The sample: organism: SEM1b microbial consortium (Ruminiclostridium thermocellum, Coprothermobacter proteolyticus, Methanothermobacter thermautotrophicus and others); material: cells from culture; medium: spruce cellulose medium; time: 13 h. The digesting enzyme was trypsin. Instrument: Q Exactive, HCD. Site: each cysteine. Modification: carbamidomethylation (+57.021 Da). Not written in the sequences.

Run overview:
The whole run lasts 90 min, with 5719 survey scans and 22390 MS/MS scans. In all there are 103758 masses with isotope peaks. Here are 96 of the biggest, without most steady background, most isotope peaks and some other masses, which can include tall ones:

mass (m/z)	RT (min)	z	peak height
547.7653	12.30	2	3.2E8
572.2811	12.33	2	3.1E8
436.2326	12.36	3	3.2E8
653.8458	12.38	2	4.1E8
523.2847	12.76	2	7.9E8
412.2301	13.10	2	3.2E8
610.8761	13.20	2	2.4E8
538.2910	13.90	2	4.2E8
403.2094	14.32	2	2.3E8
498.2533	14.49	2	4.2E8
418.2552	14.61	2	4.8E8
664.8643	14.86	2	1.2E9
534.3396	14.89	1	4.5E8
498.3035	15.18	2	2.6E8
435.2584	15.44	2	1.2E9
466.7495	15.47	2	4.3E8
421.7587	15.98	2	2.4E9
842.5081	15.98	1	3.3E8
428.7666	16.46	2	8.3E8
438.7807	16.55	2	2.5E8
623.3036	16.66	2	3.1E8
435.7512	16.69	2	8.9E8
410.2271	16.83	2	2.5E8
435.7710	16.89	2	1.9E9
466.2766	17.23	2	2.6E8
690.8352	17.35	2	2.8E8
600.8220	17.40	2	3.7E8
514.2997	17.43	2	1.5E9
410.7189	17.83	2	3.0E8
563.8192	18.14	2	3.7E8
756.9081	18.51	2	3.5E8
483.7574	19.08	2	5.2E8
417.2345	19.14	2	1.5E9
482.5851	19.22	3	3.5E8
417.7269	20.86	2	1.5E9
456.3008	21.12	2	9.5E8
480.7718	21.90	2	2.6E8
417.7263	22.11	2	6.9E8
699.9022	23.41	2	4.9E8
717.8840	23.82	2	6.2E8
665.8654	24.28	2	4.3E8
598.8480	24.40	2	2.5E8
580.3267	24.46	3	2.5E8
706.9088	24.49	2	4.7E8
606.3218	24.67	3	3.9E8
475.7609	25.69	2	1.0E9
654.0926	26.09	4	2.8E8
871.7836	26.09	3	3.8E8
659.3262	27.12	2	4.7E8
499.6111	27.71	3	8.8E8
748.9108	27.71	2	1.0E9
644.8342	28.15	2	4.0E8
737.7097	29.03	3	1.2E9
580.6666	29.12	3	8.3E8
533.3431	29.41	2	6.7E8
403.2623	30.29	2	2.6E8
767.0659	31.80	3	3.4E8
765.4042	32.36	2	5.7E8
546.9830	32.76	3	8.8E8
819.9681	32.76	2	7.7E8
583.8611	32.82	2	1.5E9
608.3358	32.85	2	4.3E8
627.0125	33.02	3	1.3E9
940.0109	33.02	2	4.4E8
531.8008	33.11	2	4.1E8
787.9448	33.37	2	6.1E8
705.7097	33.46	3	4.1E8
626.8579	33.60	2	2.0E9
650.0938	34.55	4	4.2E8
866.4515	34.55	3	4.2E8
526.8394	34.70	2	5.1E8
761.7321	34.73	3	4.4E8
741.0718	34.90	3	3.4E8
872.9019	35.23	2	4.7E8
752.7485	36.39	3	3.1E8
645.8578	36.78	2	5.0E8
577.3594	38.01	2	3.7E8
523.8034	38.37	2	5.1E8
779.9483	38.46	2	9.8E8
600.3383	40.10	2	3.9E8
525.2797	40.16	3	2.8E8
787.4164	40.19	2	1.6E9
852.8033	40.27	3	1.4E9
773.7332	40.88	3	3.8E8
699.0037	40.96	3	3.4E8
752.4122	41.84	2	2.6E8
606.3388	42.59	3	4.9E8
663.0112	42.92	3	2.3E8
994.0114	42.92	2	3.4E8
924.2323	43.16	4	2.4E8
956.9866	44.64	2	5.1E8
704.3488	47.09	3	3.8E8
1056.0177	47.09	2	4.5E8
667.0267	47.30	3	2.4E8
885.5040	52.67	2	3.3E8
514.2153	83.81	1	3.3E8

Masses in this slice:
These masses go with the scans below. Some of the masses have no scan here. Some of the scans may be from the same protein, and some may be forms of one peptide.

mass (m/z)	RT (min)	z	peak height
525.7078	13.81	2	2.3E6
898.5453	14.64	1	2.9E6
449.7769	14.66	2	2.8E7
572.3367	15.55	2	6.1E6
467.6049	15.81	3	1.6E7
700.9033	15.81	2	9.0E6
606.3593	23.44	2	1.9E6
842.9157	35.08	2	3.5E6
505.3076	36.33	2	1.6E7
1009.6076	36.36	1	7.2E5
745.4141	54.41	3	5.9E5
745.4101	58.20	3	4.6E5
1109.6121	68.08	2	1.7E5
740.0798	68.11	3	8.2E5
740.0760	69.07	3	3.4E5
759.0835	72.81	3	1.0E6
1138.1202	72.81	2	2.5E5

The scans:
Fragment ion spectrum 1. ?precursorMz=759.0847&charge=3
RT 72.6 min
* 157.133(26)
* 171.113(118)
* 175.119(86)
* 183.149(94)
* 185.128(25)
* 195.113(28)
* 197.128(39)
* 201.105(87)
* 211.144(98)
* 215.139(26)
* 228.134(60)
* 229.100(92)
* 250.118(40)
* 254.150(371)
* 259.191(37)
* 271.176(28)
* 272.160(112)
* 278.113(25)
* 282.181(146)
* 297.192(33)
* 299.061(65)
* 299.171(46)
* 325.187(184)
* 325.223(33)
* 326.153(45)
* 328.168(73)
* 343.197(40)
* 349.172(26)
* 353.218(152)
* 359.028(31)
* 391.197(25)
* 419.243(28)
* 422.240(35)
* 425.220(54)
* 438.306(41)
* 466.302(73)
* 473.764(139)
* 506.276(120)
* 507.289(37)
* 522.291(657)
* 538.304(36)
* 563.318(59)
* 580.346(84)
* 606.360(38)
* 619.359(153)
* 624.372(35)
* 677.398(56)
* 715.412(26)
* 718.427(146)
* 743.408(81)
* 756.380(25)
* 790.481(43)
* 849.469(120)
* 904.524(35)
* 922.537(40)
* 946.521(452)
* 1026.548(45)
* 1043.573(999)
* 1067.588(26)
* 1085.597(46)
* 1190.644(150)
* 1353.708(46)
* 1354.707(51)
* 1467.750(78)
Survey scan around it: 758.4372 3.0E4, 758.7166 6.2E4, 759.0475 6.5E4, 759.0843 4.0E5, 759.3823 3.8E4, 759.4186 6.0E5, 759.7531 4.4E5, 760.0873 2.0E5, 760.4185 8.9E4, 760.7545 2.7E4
Ion assignments: 175.12 is y1 +R, 419.24 is y3 +MI, 506.28 is y4 +S, 619.36 is y5 +I, 718.43 is y6 +V, 849.47 is y7 +M, 946.52 is y8 +P, 473.76 is y8 2+, 1043.57 is y9 +P, 522.29 is y9 2+, 1190.64 is y10 +F, 1353.71 is y11 +Y, 1467.75 is y12 +N, 171.11 is b2 +GL, 272.16 is b3 +T, 343.20 is b4 +A, 624.37 is b7 +PLA, 922.54 is b10 +ALN, 1085.60 is b11 +Y, 271.18 is y2-NH3, 1026.55 is y9-NH3, 254.15 is b3-H2O, 325.19 is b4-H2O, 422.24 is b5-H2O, 606.36 is b7-H2O, 677.40 is b8-H2O, 790.48 is b9-H2O, 904.52 is b10-H2O, 1067.59 is b11-H2O, 157.13 is int LA-CO, 183.15 is int PL-CO, 185.13 is int LA, 195.11 is int PP, 197.13 is int LT-H2O, 201.11 is int PM-CO, 211.14 is int PL, 215.14 is int LT, 228.13 is int LN, 229.10 is int PM, 250.12 is int NY-CO, 278.11 is int NY, 282.18 is int APL, 299.17 is int ALN, 326.15 is int PPM, 328.17 is int PMV, 353.22 is int APLA, 391.20 is int LNY, 425.22 is int PPMV, 466.30 is int PLAAL, 538.30 is int PPMVI, 580.35 is int PLAALN, 1354.71 is y11 isotope
Best hit: GLTAPLAALNYFPPMVISMIR
Confidence: confident, 99%
Protein: Type II secretion system F domain-containing protein (Cthe_1105, A3DEF8, Acetivibrio thermocellus)

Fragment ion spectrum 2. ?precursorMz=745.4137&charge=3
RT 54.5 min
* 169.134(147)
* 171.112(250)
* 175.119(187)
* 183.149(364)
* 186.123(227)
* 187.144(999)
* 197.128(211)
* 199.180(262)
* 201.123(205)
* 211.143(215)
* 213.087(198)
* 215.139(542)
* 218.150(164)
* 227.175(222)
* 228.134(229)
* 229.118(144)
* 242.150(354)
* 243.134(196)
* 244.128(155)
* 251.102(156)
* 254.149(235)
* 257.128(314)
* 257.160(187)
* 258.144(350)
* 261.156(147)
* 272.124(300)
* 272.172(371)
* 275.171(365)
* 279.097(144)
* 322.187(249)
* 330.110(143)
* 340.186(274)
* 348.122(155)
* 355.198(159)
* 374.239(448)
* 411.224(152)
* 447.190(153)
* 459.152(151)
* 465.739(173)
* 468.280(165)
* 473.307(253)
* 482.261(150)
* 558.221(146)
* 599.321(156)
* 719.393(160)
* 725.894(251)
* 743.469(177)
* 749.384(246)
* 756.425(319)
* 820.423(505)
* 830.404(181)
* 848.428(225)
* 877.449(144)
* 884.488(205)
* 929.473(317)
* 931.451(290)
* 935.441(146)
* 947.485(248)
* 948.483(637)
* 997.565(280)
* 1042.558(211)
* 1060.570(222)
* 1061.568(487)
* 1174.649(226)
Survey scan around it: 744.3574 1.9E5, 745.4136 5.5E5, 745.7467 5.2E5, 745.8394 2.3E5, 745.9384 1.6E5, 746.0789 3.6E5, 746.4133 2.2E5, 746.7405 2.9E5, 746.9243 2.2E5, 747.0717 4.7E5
Ion assignments: 275.17 is y2 +QK, 374.24 is y3 +V, 473.31 is y4 +V, 749.38 is y6 +M(+15.99)E, 820.42 is y7 +A, 948.48 is y8 +Q, 1061.57 is y9 +I, 1174.65 is y10 +L, 215.14 is b2 +TL, 947.49 is b10, 1060.57 is b11 +L, 257.16 is y2-H2O, 258.14 is y2-NH3, 756.43 is y7-CH4SO, 884.49 is y8-CH4SO, 931.45 is y8-NH3, 465.74 is y8-H2O 2+, 997.57 is y9-CH4SO, 197.13 is b2-H2O, 254.15 is b3-H2O, 355.20 is b4-H2O, 468.28 is b5-H2O, 599.32 is b6-H2O, 830.40 is b9-H2O, 929.47 is b10-H2O, 1042.56 is b11-H2O, 187.14 is a2, 171.11 is int LG, 199.18 is int LL-CO, 201.12 is int EV-CO, 227.18 is int LL, 228.13 is int VQ, 229.12 is int EV, 242.15 is int IQ, 244.13 is int SGV, 330.11 is int AM(+15.99)E-H2O, 348.12 is int AM(+15.99)E, 447.19 is int AM(+15.99)EV
Best hit: TLGTLMSSGVLLIQAM(+15.99)EVVQK
Confidence: confident, 99%
Protein: Type II secretion system F domain-containing protein (Cthe_1105, A3DEF8, Acetivibrio thermocellus)

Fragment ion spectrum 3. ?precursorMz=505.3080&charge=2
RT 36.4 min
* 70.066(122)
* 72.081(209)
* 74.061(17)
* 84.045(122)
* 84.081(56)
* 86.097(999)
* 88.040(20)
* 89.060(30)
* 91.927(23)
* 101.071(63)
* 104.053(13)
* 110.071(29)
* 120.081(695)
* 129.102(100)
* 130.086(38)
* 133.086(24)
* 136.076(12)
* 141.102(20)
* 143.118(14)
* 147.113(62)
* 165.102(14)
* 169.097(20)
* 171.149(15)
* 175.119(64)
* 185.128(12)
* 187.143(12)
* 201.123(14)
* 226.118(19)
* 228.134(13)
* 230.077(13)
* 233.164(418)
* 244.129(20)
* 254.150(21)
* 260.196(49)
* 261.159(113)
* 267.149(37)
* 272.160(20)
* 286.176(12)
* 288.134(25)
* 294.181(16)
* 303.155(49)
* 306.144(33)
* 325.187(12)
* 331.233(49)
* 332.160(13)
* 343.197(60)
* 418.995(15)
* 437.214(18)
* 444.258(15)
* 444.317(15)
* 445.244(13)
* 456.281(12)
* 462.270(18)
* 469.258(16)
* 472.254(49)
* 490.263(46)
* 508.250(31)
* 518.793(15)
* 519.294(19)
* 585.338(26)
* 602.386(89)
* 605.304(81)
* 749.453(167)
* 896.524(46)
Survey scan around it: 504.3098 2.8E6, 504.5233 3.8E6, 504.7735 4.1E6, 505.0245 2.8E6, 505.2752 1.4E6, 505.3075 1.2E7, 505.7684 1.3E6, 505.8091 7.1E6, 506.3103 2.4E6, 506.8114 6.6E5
Ion assignments: 147.11 is y1 +K, 260.20 is y2 +I, 331.23 is y3 +A, 444.32 is y4 +L, 602.39 is y6 +GT, 749.45 is y7 +F, 896.52 is y8 +F, 261.16 is b2 +IF, 129.10 is y1-H2O, 130.09 is y1-NH3, 233.16 is a2, 185.13 is int LA, 254.15 is int GTL-H2O, 272.16 is int GTL, 286.18 is int TLA, 288.13 is int FGT-H2O, 306.14 is int FGT, 343.20 is int GTLA, 74.06 is immonium T, 84.08 is immonium K-NH3, 86.10 is immonium L/I, 120.08 is immonium F
Best hit: IFFGTLAIK
Confidence: confident, 99%
Protein: Type II secretion system F domain-containing protein (Cthe_1105, A3DEF8, Acetivibrio thermocellus)

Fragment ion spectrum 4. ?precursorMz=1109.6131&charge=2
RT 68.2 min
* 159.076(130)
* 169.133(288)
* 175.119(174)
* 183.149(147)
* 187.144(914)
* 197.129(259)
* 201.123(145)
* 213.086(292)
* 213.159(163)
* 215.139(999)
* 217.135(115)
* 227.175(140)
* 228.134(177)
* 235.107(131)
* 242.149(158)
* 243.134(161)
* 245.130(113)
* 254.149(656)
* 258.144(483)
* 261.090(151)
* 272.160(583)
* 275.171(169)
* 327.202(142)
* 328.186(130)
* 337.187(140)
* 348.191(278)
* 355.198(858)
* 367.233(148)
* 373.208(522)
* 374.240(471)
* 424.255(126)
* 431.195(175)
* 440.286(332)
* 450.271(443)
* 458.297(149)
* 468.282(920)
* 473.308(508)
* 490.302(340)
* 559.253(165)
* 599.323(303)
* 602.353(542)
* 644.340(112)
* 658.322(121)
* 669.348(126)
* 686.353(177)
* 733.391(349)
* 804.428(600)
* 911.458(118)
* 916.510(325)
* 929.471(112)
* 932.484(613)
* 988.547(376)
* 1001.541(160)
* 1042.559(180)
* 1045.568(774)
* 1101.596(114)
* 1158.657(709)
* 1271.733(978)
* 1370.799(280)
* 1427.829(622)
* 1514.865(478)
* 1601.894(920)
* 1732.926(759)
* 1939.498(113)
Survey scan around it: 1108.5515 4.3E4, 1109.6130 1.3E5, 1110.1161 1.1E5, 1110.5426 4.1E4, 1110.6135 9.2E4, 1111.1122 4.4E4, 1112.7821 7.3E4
Compared with scan 2, this peptide measures about 16.01 Da lighter. Recurring here: scan 2's b2, y2, y3 and y4. Shifted by that mass: scan 2's y6 to 733.39, y7 to 804.43, y8 to 932.48, y9 to 1045.57, y10 to 1158.66.
Ion assignments: 275.17 is y2 +QK, 374.24 is y3 +V, 473.31 is y4 +V, 602.35 is y5 +E, 733.39 is y6 +M, 804.43 is y7 +A, 932.48 is y8 +Q, 1045.57 is y9 +I, 1158.66 is y10 +L, 1271.73 is y11 +L, 1370.80 is y12 +V, 1427.83 is y13 +G, 1514.87 is y14 +S, 1601.89 is y15 +S, 1732.93 is y16 +M, 215.14 is b2 +TL, 272.16 is b3 +G, 373.21 is b4 +T, 258.14 is y2-NH3, 197.13 is b2-H2O, 254.15 is b3-H2O, 355.20 is b4-H2O, 468.28 is b5-H2O, 599.32 is b6-H2O, 686.35 is b7-H2O, 929.47 is b10-H2O, 1042.56 is b11-H2O, 187.14 is a2, 159.08 is int GT, 213.16 is int VL, 217.14 is int LM-CO, 227.18 is int LL, 228.13 is int VQ, 242.15 is int IQ, 245.13 is int LM, 261.09 is int ME, 327.20 is int VVQ, 328.19 is int EVV, 431.20 is int AMEV
Best hit: TLGTLMSSGVLLIQAMEVVQK
Confidence: confident, 99%
Protein: Type II secretion system F domain-containing protein (Cthe_1105, A3DEF8, Acetivibrio thermocellus)

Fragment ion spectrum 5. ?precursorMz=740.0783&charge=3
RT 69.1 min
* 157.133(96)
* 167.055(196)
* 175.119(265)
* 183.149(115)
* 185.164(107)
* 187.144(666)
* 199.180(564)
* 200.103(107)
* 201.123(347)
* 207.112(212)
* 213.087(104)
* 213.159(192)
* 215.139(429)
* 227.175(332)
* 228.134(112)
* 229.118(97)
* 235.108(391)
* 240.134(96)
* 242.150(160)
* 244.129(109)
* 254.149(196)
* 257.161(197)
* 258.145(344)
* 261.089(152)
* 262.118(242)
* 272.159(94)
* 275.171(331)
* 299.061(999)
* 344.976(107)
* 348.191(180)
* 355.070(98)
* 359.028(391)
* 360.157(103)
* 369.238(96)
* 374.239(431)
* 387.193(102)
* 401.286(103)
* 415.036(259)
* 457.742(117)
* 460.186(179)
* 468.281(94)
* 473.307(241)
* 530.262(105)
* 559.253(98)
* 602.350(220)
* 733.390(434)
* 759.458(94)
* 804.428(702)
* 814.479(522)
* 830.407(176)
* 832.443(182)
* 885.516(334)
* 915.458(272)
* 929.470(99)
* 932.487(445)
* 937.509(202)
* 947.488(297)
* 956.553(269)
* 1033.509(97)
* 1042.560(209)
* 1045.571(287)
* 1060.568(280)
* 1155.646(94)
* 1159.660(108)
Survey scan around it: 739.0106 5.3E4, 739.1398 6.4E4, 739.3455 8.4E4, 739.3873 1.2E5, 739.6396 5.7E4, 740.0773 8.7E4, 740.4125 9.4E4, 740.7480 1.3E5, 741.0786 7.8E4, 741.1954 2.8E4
Same neutral mass as scan 4, at another charge. The peaks in common include that scan's y2, y3, y4, y5, y6, y7, y8 and y9.
Ion assignments: 275.17 is y2 +QK, 374.24 is y3 +V, 473.31 is y4 +V, 602.35 is y5 +E, 733.39 is y6 +M, 804.43 is y7 +A, 932.49 is y8 +Q, 1045.57 is y9 +I, 215.14 is b2 +TL, 272.16 is b3 +G, 947.49 is b10, 1060.57 is b11 +L, 257.16 is y2-H2O, 258.15 is y2-NH3, 915.46 is y8-NH3, 457.74 is y8-H2O 2+, 254.15 is b3-H2O, 468.28 is b5-H2O, 830.41 is b9-H2O, 929.47 is b10-H2O, 1042.56 is b11-H2O, 1155.65 is b12-H2O, 187.14 is a2, 185.16 is int VL-CO, 199.18 is int LL-CO, 200.10 is int QA, 201.12 is int EV-CO, 213.16 is int VL, 227.18 is int LL, 228.13 is int VQ, 229.12 is int EV, 242.15 is int IQ, 244.13 is int SGV, 261.09 is int ME, 360.16 is int MEV, 460.19 is int QAME
Best hit: TLGTLMSSGVLLIQAMEVVQK
Confidence: confident, 99%
Protein: Type II secretion system F domain-containing protein (Cthe_1105, A3DEF8, Acetivibrio thermocellus)

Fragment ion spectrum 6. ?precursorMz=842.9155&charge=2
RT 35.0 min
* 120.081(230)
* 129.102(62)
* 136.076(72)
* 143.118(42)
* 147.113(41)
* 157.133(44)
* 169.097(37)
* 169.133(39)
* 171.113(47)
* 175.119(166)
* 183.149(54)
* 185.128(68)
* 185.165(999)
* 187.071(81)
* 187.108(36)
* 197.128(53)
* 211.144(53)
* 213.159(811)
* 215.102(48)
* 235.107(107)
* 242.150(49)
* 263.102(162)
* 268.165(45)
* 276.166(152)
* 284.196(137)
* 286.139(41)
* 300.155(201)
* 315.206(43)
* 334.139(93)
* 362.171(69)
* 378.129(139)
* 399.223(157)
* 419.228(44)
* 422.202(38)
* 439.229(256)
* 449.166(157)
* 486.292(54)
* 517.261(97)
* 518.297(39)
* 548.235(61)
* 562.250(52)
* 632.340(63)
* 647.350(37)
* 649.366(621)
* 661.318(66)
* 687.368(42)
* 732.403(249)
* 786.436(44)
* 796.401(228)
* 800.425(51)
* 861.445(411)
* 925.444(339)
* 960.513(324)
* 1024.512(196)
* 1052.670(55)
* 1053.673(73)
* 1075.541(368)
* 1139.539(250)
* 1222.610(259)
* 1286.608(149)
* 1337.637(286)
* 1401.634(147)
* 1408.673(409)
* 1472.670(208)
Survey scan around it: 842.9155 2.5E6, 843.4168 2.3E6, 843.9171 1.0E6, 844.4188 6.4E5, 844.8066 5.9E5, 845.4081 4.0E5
Ion assignments: 175.12 is y1 +R, 276.17 is y2 +T, 439.23 is y3 +Y, 649.37 is y5 +PI, 796.40 is y6 +M(+15.99), 925.44 is y7 +E, 1024.51 is y8 +V, 1139.54 is y9 +D, 1286.61 is y10 +F, 1401.63 is y11 +D, 1472.67 is y12 +A, 213.16 is b2 +VL, 284.20 is b3 +A, 399.22 is b4 +D, 661.32 is b6 +FD, 422.20 is y3-NH3, 632.34 is y5-NH3, 732.40 is y6-CH4SO, 861.45 is y7-CH4SO, 960.51 is y8-CH4SO, 1075.54 is y9-CH4SO, 1222.61 is y10-CH4SO, 1337.64 is y11-CH4SO, 1408.67 is y12-CH4SO, 185.17 is a2, 157.13 is int LA-CO, 183.15 is int PI-CO, 185.13 is int LA, 187.07 is int AD, 187.11 is int DV-CO, 211.14 is int PI, 215.10 is int DV, 235.11 is int DF-CO, 263.10 is int DF, 300.16 is int LAD, 334.14 is int ADF, 362.17 is int FDV, 378.13 is int DFD, 449.17 is int ADFD, 120.08 is immonium F, 136.08 is immonium Y
Best hit: VLADFDVEM(+15.99)PIYTR
Confidence: confident, 99%
Protein: Type II secretion system F domain-containing protein (Cthe_1105, A3DEF8, Acetivibrio thermocellus)

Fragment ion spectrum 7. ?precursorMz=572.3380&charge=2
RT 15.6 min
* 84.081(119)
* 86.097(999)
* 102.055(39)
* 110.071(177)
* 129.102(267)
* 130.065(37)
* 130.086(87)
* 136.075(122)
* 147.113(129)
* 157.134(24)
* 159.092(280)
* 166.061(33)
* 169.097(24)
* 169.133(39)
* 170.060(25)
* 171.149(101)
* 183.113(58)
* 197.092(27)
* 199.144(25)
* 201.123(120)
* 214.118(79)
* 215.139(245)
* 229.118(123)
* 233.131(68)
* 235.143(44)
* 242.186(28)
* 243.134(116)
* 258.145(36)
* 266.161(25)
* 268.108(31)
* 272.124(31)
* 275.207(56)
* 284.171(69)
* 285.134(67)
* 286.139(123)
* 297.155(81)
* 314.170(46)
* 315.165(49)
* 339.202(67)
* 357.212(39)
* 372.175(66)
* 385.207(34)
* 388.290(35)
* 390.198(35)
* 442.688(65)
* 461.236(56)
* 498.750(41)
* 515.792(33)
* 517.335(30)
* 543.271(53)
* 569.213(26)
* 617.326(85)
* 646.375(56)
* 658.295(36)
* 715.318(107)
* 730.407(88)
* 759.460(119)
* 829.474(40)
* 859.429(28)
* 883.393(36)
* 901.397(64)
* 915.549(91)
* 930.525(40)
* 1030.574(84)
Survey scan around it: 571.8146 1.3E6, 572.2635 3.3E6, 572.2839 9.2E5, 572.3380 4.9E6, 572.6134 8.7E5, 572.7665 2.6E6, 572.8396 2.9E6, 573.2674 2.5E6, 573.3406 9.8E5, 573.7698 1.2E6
Ion assignments: 147.11 is y1 +K, 275.21 is y2 +K, 388.29 is y3 +I, 517.34 is y4 +E, 646.38 is y5 +E, 759.46 is y6 +I, 915.55 is y8 +GV, 1030.57 is y9 +D, 515.79 is y9 2+, 229.12 is b2 +ID, 286.14 is b3 +G, 385.21 is b4 +V, 129.10 is y1-H2O, 130.09 is y1-NH3, 201.12 is a2, 258.15 is a3, 357.21 is a4, 272.12 is int DGV, 372.18 is int IEE, 84.08 is immonium K-NH3, 86.10 is immonium L/I, 102.06 is immonium E
Best hit: IDGVIEEIKK
Confidence: fairly confident, 90%
Protein: Type II secretion system F domain-containing protein (Cthe_1105, A3DEF8, Acetivibrio thermocellus)

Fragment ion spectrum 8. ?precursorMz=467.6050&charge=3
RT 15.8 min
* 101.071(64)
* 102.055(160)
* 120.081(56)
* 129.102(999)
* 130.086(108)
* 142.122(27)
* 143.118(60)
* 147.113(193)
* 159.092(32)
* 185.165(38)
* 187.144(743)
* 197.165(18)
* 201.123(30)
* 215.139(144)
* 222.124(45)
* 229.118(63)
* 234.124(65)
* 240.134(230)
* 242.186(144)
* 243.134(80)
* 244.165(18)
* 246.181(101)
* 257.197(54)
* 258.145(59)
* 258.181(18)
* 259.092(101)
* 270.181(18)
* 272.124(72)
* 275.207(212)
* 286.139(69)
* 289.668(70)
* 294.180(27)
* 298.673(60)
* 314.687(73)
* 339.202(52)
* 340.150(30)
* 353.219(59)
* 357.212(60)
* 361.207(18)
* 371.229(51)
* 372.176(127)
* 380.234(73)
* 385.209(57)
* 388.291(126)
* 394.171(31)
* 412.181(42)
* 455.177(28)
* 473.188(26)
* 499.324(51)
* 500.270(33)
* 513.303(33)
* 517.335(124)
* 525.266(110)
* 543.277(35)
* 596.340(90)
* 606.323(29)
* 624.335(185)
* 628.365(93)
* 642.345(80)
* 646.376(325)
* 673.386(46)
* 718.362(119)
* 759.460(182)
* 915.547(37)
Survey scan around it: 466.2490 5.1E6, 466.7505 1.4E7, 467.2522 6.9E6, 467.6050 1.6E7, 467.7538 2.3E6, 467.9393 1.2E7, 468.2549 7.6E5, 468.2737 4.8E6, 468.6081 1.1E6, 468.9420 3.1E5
Compared with scan 7, the neutral mass is about 257.13 Da heavier. Shared peaks include that scan's y1, y2, y3, y4, y5, y6 and y8. Moved by the same mass: that scan's b3 to 543.28 (b5 here), b4 to 642.35 (b6 here).
Ion assignments: 147.11 is y1 +K, 275.21 is y2 +K, 388.29 is y3 +I, 517.34 is y4 +E, 646.38 is y5 +E, 759.46 is y6 +I, 380.23 is y6 2+, 915.55 is y8 +GV, 258.15 is b2 +EK, 371.23 is b3 +I, 543.28 is b5 +DG, 642.35 is b6 +V, 129.10 is y1-H2O, 130.09 is y1-NH3, 257.20 is y2-H2O, 258.18 is y2-NH3, 499.32 is y4-H2O, 628.37 is y5-H2O, 314.69 is y5-H2O 2+, 240.13 is b2-H2O, 353.22 is b3-H2O, 525.27 is b5-H2O, 624.34 is b6-H2O, 102.06 is a1, 270.18 is int GVI, 272.12 is int DGV, 286.14 is int IDG, 357.21 is int KID, 372.18 is int IEE, 385.21 is int IDGV, 500.27 is int EEIK
Best hit: EKIDGVIEEIKK
Confidence: confident, 99%
Protein: Type II secretion system F domain-containing protein (Cthe_1105, A3DEF8, Acetivibrio thermocellus)

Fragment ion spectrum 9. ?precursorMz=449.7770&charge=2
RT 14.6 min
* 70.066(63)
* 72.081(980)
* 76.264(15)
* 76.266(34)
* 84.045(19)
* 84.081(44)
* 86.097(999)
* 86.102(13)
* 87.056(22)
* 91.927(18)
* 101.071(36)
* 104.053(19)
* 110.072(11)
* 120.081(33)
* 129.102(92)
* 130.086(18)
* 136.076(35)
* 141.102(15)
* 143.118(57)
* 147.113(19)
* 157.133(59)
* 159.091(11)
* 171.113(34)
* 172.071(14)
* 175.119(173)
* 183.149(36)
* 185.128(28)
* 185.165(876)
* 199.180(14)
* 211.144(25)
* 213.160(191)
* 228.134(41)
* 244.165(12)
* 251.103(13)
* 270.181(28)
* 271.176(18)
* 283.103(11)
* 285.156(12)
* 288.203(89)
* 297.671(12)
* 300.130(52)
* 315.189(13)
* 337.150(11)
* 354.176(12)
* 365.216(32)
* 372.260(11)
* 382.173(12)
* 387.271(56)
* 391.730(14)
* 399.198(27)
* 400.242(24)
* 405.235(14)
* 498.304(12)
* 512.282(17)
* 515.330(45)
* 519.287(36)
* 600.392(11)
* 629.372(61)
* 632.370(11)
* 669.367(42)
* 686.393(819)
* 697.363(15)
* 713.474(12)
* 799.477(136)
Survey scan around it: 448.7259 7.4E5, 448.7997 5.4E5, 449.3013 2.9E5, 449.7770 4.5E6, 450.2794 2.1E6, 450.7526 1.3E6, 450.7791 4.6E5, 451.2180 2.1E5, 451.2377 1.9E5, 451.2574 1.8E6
Ion assignments: 175.12 is y1 +R, 288.20 is y2 +I, 387.27 is y3 +V, 515.33 is y4 +Q, 629.37 is y5 +N, 315.19 is y5 2+, 686.39 is y6 +G, 799.48 is y7 +L, 400.24 is y7 2+, 213.16 is b2 +VL, 270.18 is b3 +G, 512.28 is b5 +NQ, 271.18 is y2-NH3, 498.30 is y4-NH3, 669.37 is y6-NH3, 391.73 is y7-NH3 2+, 185.17 is a2, 143.12 is int LG-CO, 171.11 is int LG, 172.07 is int GN, 228.13 is int QV, 285.16 is int LGN, 300.13 is int GNQ, 399.20 is int GNQV, 72.08 is immonium V, 84.05 is immonium Q-NH3, 86.10 is immonium L/I, 87.06 is immonium N, 101.07 is immonium Q
Best hit: VLGNQVIR
Confidence: confident, 99%
Protein: Type II secretion system F domain-containing protein (Cthe_1105, A3DEF8, Acetivibrio thermocellus)

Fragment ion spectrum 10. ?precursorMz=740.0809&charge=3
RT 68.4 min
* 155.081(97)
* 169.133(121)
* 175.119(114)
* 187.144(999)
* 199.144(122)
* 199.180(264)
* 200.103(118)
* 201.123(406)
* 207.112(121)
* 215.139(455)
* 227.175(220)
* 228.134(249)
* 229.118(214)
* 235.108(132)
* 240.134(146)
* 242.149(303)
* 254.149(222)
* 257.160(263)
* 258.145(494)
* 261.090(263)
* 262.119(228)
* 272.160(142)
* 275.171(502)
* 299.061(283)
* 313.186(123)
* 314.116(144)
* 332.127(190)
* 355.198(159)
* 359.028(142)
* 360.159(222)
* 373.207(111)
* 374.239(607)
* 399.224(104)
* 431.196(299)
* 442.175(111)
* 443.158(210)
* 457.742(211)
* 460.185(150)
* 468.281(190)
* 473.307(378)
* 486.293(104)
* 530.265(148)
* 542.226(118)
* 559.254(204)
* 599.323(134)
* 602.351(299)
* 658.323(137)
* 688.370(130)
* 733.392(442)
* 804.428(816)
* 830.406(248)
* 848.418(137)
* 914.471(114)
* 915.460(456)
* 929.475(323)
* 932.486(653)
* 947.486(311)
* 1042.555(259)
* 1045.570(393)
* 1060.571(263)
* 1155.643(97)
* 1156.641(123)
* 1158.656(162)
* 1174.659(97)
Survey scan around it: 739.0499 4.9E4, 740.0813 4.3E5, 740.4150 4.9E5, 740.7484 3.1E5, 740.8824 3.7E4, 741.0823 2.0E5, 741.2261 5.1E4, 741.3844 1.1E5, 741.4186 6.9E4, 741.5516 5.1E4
Same precursor as scan 5. Recurring here: scan 5's y2, y3, y4, y5, y6, y7, y8 and y9.
Ion assignments: 275.17 is y2 +QK, 374.24 is y3 +V, 473.31 is y4 +V, 602.35 is y5 +E, 733.39 is y6 +M, 804.43 is y7 +A, 932.49 is y8 +Q, 1045.57 is y9 +I, 1158.66 is y10 +L, 215.14 is b2 +TL, 272.16 is b3 +G, 373.21 is b4 +T, 486.29 is b5 +L, 848.42 is b9, 947.49 is b10 +V, 1060.57 is b11 +L, 257.16 is y2-H2O, 258.15 is y2-NH3, 914.47 is y8-H2O, 915.46 is y8-NH3, 457.74 is y8-H2O 2+, 254.15 is b3-H2O, 355.20 is b4-H2O, 468.28 is b5-H2O, 599.32 is b6-H2O, 830.41 is b9-H2O, 929.48 is b10-H2O, 1042.56 is b11-H2O, 1155.64 is b12-H2O, 187.14 is a2, 199.14 is int VV, 199.18 is int LL-CO, 200.10 is int QA, 201.12 is int EV-CO, 227.18 is int LL, 228.13 is int VQ, 229.12 is int EV, 242.15 is int IQ, 261.09 is int ME, 313.19 is int IQA, 314.12 is int AME-H2O, 332.13 is int AME, 360.16 is int MEV, 431.20 is int AMEV, 460.19 is int QAME, 1156.64 is b12-H2O isotope
Best hit: TLGTLMSSGVLLIQAMEVVQK
Confidence: confident, 99%
Protein: Type II secretion system F domain-containing protein (Cthe_1105, A3DEF8, Acetivibrio thermocellus)

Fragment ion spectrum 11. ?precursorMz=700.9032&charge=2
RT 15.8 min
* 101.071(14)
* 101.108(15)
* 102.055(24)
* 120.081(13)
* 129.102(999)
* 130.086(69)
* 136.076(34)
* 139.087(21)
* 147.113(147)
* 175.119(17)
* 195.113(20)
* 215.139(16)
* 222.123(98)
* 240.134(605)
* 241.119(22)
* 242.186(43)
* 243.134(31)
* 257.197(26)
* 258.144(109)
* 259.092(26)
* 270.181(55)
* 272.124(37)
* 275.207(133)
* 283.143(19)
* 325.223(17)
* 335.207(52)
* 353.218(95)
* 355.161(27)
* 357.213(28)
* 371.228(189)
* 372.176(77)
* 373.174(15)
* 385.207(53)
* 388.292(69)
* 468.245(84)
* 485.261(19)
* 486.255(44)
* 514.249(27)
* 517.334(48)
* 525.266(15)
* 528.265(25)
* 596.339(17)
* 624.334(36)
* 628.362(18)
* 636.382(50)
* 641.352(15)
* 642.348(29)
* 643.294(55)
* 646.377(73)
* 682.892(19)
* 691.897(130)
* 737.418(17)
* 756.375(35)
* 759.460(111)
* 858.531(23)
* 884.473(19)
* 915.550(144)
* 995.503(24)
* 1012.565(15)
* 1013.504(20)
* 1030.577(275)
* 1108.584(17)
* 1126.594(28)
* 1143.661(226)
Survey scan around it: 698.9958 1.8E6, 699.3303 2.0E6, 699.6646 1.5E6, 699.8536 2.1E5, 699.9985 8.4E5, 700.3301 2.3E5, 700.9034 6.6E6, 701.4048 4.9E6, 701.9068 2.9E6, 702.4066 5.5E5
The same neutral mass as scan 8, at another charge and at about the same time. The peaks in common include that scan's b6, y1, y2, y3, y4, y5, y6 and y8.
Ion assignments: 147.11 is y1 +K, 275.21 is y2 +K, 388.29 is y3 +I, 517.33 is y4 +E, 646.38 is y5 +E, 759.46 is y6 +I, 858.53 is y7 +V, 915.55 is y8 +G, 1030.58 is y9 +D, 1143.66 is y10 +I, 636.38 is y11 2+ +K, 258.14 is b2 +EK, 371.23 is b3 +I, 486.26 is b4 +D, 642.35 is b6 +GV, 884.47 is b8 +IE, 1126.59 is b10 +EI, 129.10 is y1-H2O, 130.09 is y1-NH3, 257.20 is y2-H2O, 628.36 is y5-H2O, 1012.57 is y9-H2O, 240.13 is b2-H2O, 241.12 is b2-NH3, 353.22 is b3-H2O, 468.25 is b4-H2O, 525.27 is b5-H2O, 624.33 is b6-H2O, 737.42 is b7-H2O, 995.50 is b9-H2O, 1108.58 is b10-H2O, 102.06 is a1, 691.90 is prec-H2O 2+, 215.14 is int IE-CO, 242.19 is int KI, 243.13 is int IE, 259.09 is int EE, 270.18 is int GVI, 272.12 is int DGV, 357.21 is int KID, 372.18 is int IEE, 385.21 is int IDGV, 485.26 is int IEEI, 101.11 is immonium K
Best hit: EKIDGVIEEIKK
Confidence: confident, 99%
Protein: Type II secretion system F domain-containing protein (Cthe_1105, A3DEF8, Acetivibrio thermocellus)

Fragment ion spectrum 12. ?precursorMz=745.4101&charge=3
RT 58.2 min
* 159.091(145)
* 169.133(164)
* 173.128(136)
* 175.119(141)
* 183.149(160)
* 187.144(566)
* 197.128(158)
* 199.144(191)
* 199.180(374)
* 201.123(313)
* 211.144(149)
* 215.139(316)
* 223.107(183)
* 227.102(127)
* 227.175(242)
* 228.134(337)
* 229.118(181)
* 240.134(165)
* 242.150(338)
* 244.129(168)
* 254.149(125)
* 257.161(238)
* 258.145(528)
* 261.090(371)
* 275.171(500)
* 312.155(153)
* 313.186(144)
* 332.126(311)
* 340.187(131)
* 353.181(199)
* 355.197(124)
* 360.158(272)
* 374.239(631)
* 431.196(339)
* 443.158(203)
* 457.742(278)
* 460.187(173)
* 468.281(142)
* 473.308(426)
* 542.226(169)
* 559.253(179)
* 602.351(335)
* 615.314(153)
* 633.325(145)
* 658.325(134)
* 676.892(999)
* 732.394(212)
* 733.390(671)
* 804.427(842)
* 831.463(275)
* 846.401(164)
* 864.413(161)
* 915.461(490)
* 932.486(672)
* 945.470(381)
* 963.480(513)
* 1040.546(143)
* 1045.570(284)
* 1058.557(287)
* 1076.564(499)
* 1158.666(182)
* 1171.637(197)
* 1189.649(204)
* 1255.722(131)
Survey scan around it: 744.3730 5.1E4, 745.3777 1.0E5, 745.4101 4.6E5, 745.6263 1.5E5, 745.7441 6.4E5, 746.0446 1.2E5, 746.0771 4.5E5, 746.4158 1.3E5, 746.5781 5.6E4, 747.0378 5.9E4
The same precursor as scan 2, but 4 min later. A modification may sit on another residue here, which would move the fragments between the two sites. The peaks in common include that scan's b2, y2, y3 and y4.
Ion assignments: 275.17 is y2 +QK, 374.24 is y3 +V, 473.31 is y4 +V, 602.35 is y5 +E, 733.39 is y6 +M, 804.43 is y7 +A, 932.49 is y8 +Q, 1045.57 is y9 +I, 215.14 is b2 +TL, 633.33 is b6, 864.41 is b9 +SSG, 963.48 is b10 +V, 1076.56 is b11 +L, 1189.65 is b12 +L, 257.16 is y2-H2O, 258.15 is y2-NH3, 915.46 is y8-NH3, 457.74 is y8-H2O 2+, 197.13 is b2-H2O, 254.15 is b3-H2O, 355.20 is b4-H2O, 468.28 is b5-H2O, 615.31 is b6-H2O, 846.40 is b9-H2O, 945.47 is b10-H2O, 1058.56 is b11-H2O, 1171.64 is b12-H2O, 187.14 is a2, 199.14 is int VV, 199.18 is int LL-CO, 201.12 is int EV-CO, 227.18 is int LL, 228.13 is int VQ, 229.12 is int EV, 242.15 is int IQ, 261.09 is int ME, 313.19 is int IQA, 332.13 is int AME, 360.16 is int MEV, 431.20 is int AMEV, 460.19 is int QAME
Best hit: TLGTLM(+15.99)SSGVLLIQAMEVVQK
Confidence: confident, 99%
Protein: Type II secretion system F domain-containing protein (Cthe_1105, A3DEF8, Acetivibrio thermocellus)
Likely also present: DKFEIVVPSVSILAEPPVAVVDSVVDKK, charge 4, m/z 745.68; its peaks: 244.13 is b2, 732.39 is b6, 831.46 is b7, 1158.67 is y11, 1255.72 is y12

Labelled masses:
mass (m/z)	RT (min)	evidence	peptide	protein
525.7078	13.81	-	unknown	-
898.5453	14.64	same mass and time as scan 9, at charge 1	VLGNQVIR	Type II secretion system F domain-containing protein (A3DEF8)
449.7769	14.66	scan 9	VLGNQVIR	Type II secretion system F domain-containing protein (A3DEF8)
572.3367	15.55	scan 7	IDGVIEEIKK	Type II secretion system F domain-containing protein (A3DEF8)
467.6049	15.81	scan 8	EKIDGVIEEIKK	Type II secretion system F domain-containing protein (A3DEF8)
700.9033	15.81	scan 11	EKIDGVIEEIKK	Type II secretion system F domain-containing protein (A3DEF8)
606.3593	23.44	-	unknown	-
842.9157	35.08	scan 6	VLADFDVEM(+15.99)PIYTR	Type II secretion system F domain-containing protein (A3DEF8)
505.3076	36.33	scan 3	IFFGTLAIK	Type II secretion system F domain-containing protein (A3DEF8)
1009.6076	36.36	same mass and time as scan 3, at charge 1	IFFGTLAIK	Type II secretion system F domain-containing protein (A3DEF8)
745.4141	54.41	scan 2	TLGTLMSSGVLLIQAM(+15.99)EVVQK	Type II secretion system F domain-containing protein (A3DEF8)
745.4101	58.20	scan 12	TLGTLM(+15.99)SSGVLLIQAMEVVQK	Type II secretion system F domain-containing protein (A3DEF8)
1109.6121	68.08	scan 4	TLGTLMSSGVLLIQAMEVVQK	Type II secretion system F domain-containing protein (A3DEF8)
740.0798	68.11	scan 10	TLGTLMSSGVLLIQAMEVVQK	Type II secretion system F domain-containing protein (A3DEF8)
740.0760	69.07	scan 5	TLGTLMSSGVLLIQAMEVVQK	Type II secretion system F domain-containing protein (A3DEF8)
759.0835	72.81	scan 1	GLTAPLAALNYFPPMVISMIR	Type II secretion system F domain-containing protein (A3DEF8)
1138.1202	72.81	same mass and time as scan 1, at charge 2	GLTAPLAALNYFPPMVISMIR	Type II secretion system F domain-containing protein (A3DEF8)

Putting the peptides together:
- Scans 1, 2, 3, 4, 5, 6, 7, 8, 9, 10, 11 and 12: 7 peptides of Type II secretion system F domain-containing protein (Cthe_1105, A3DEF8, Acetivibrio thermocellus). These scans cover residues 197-210, 248-256, 275-315 and 318-338 of its 404 residues.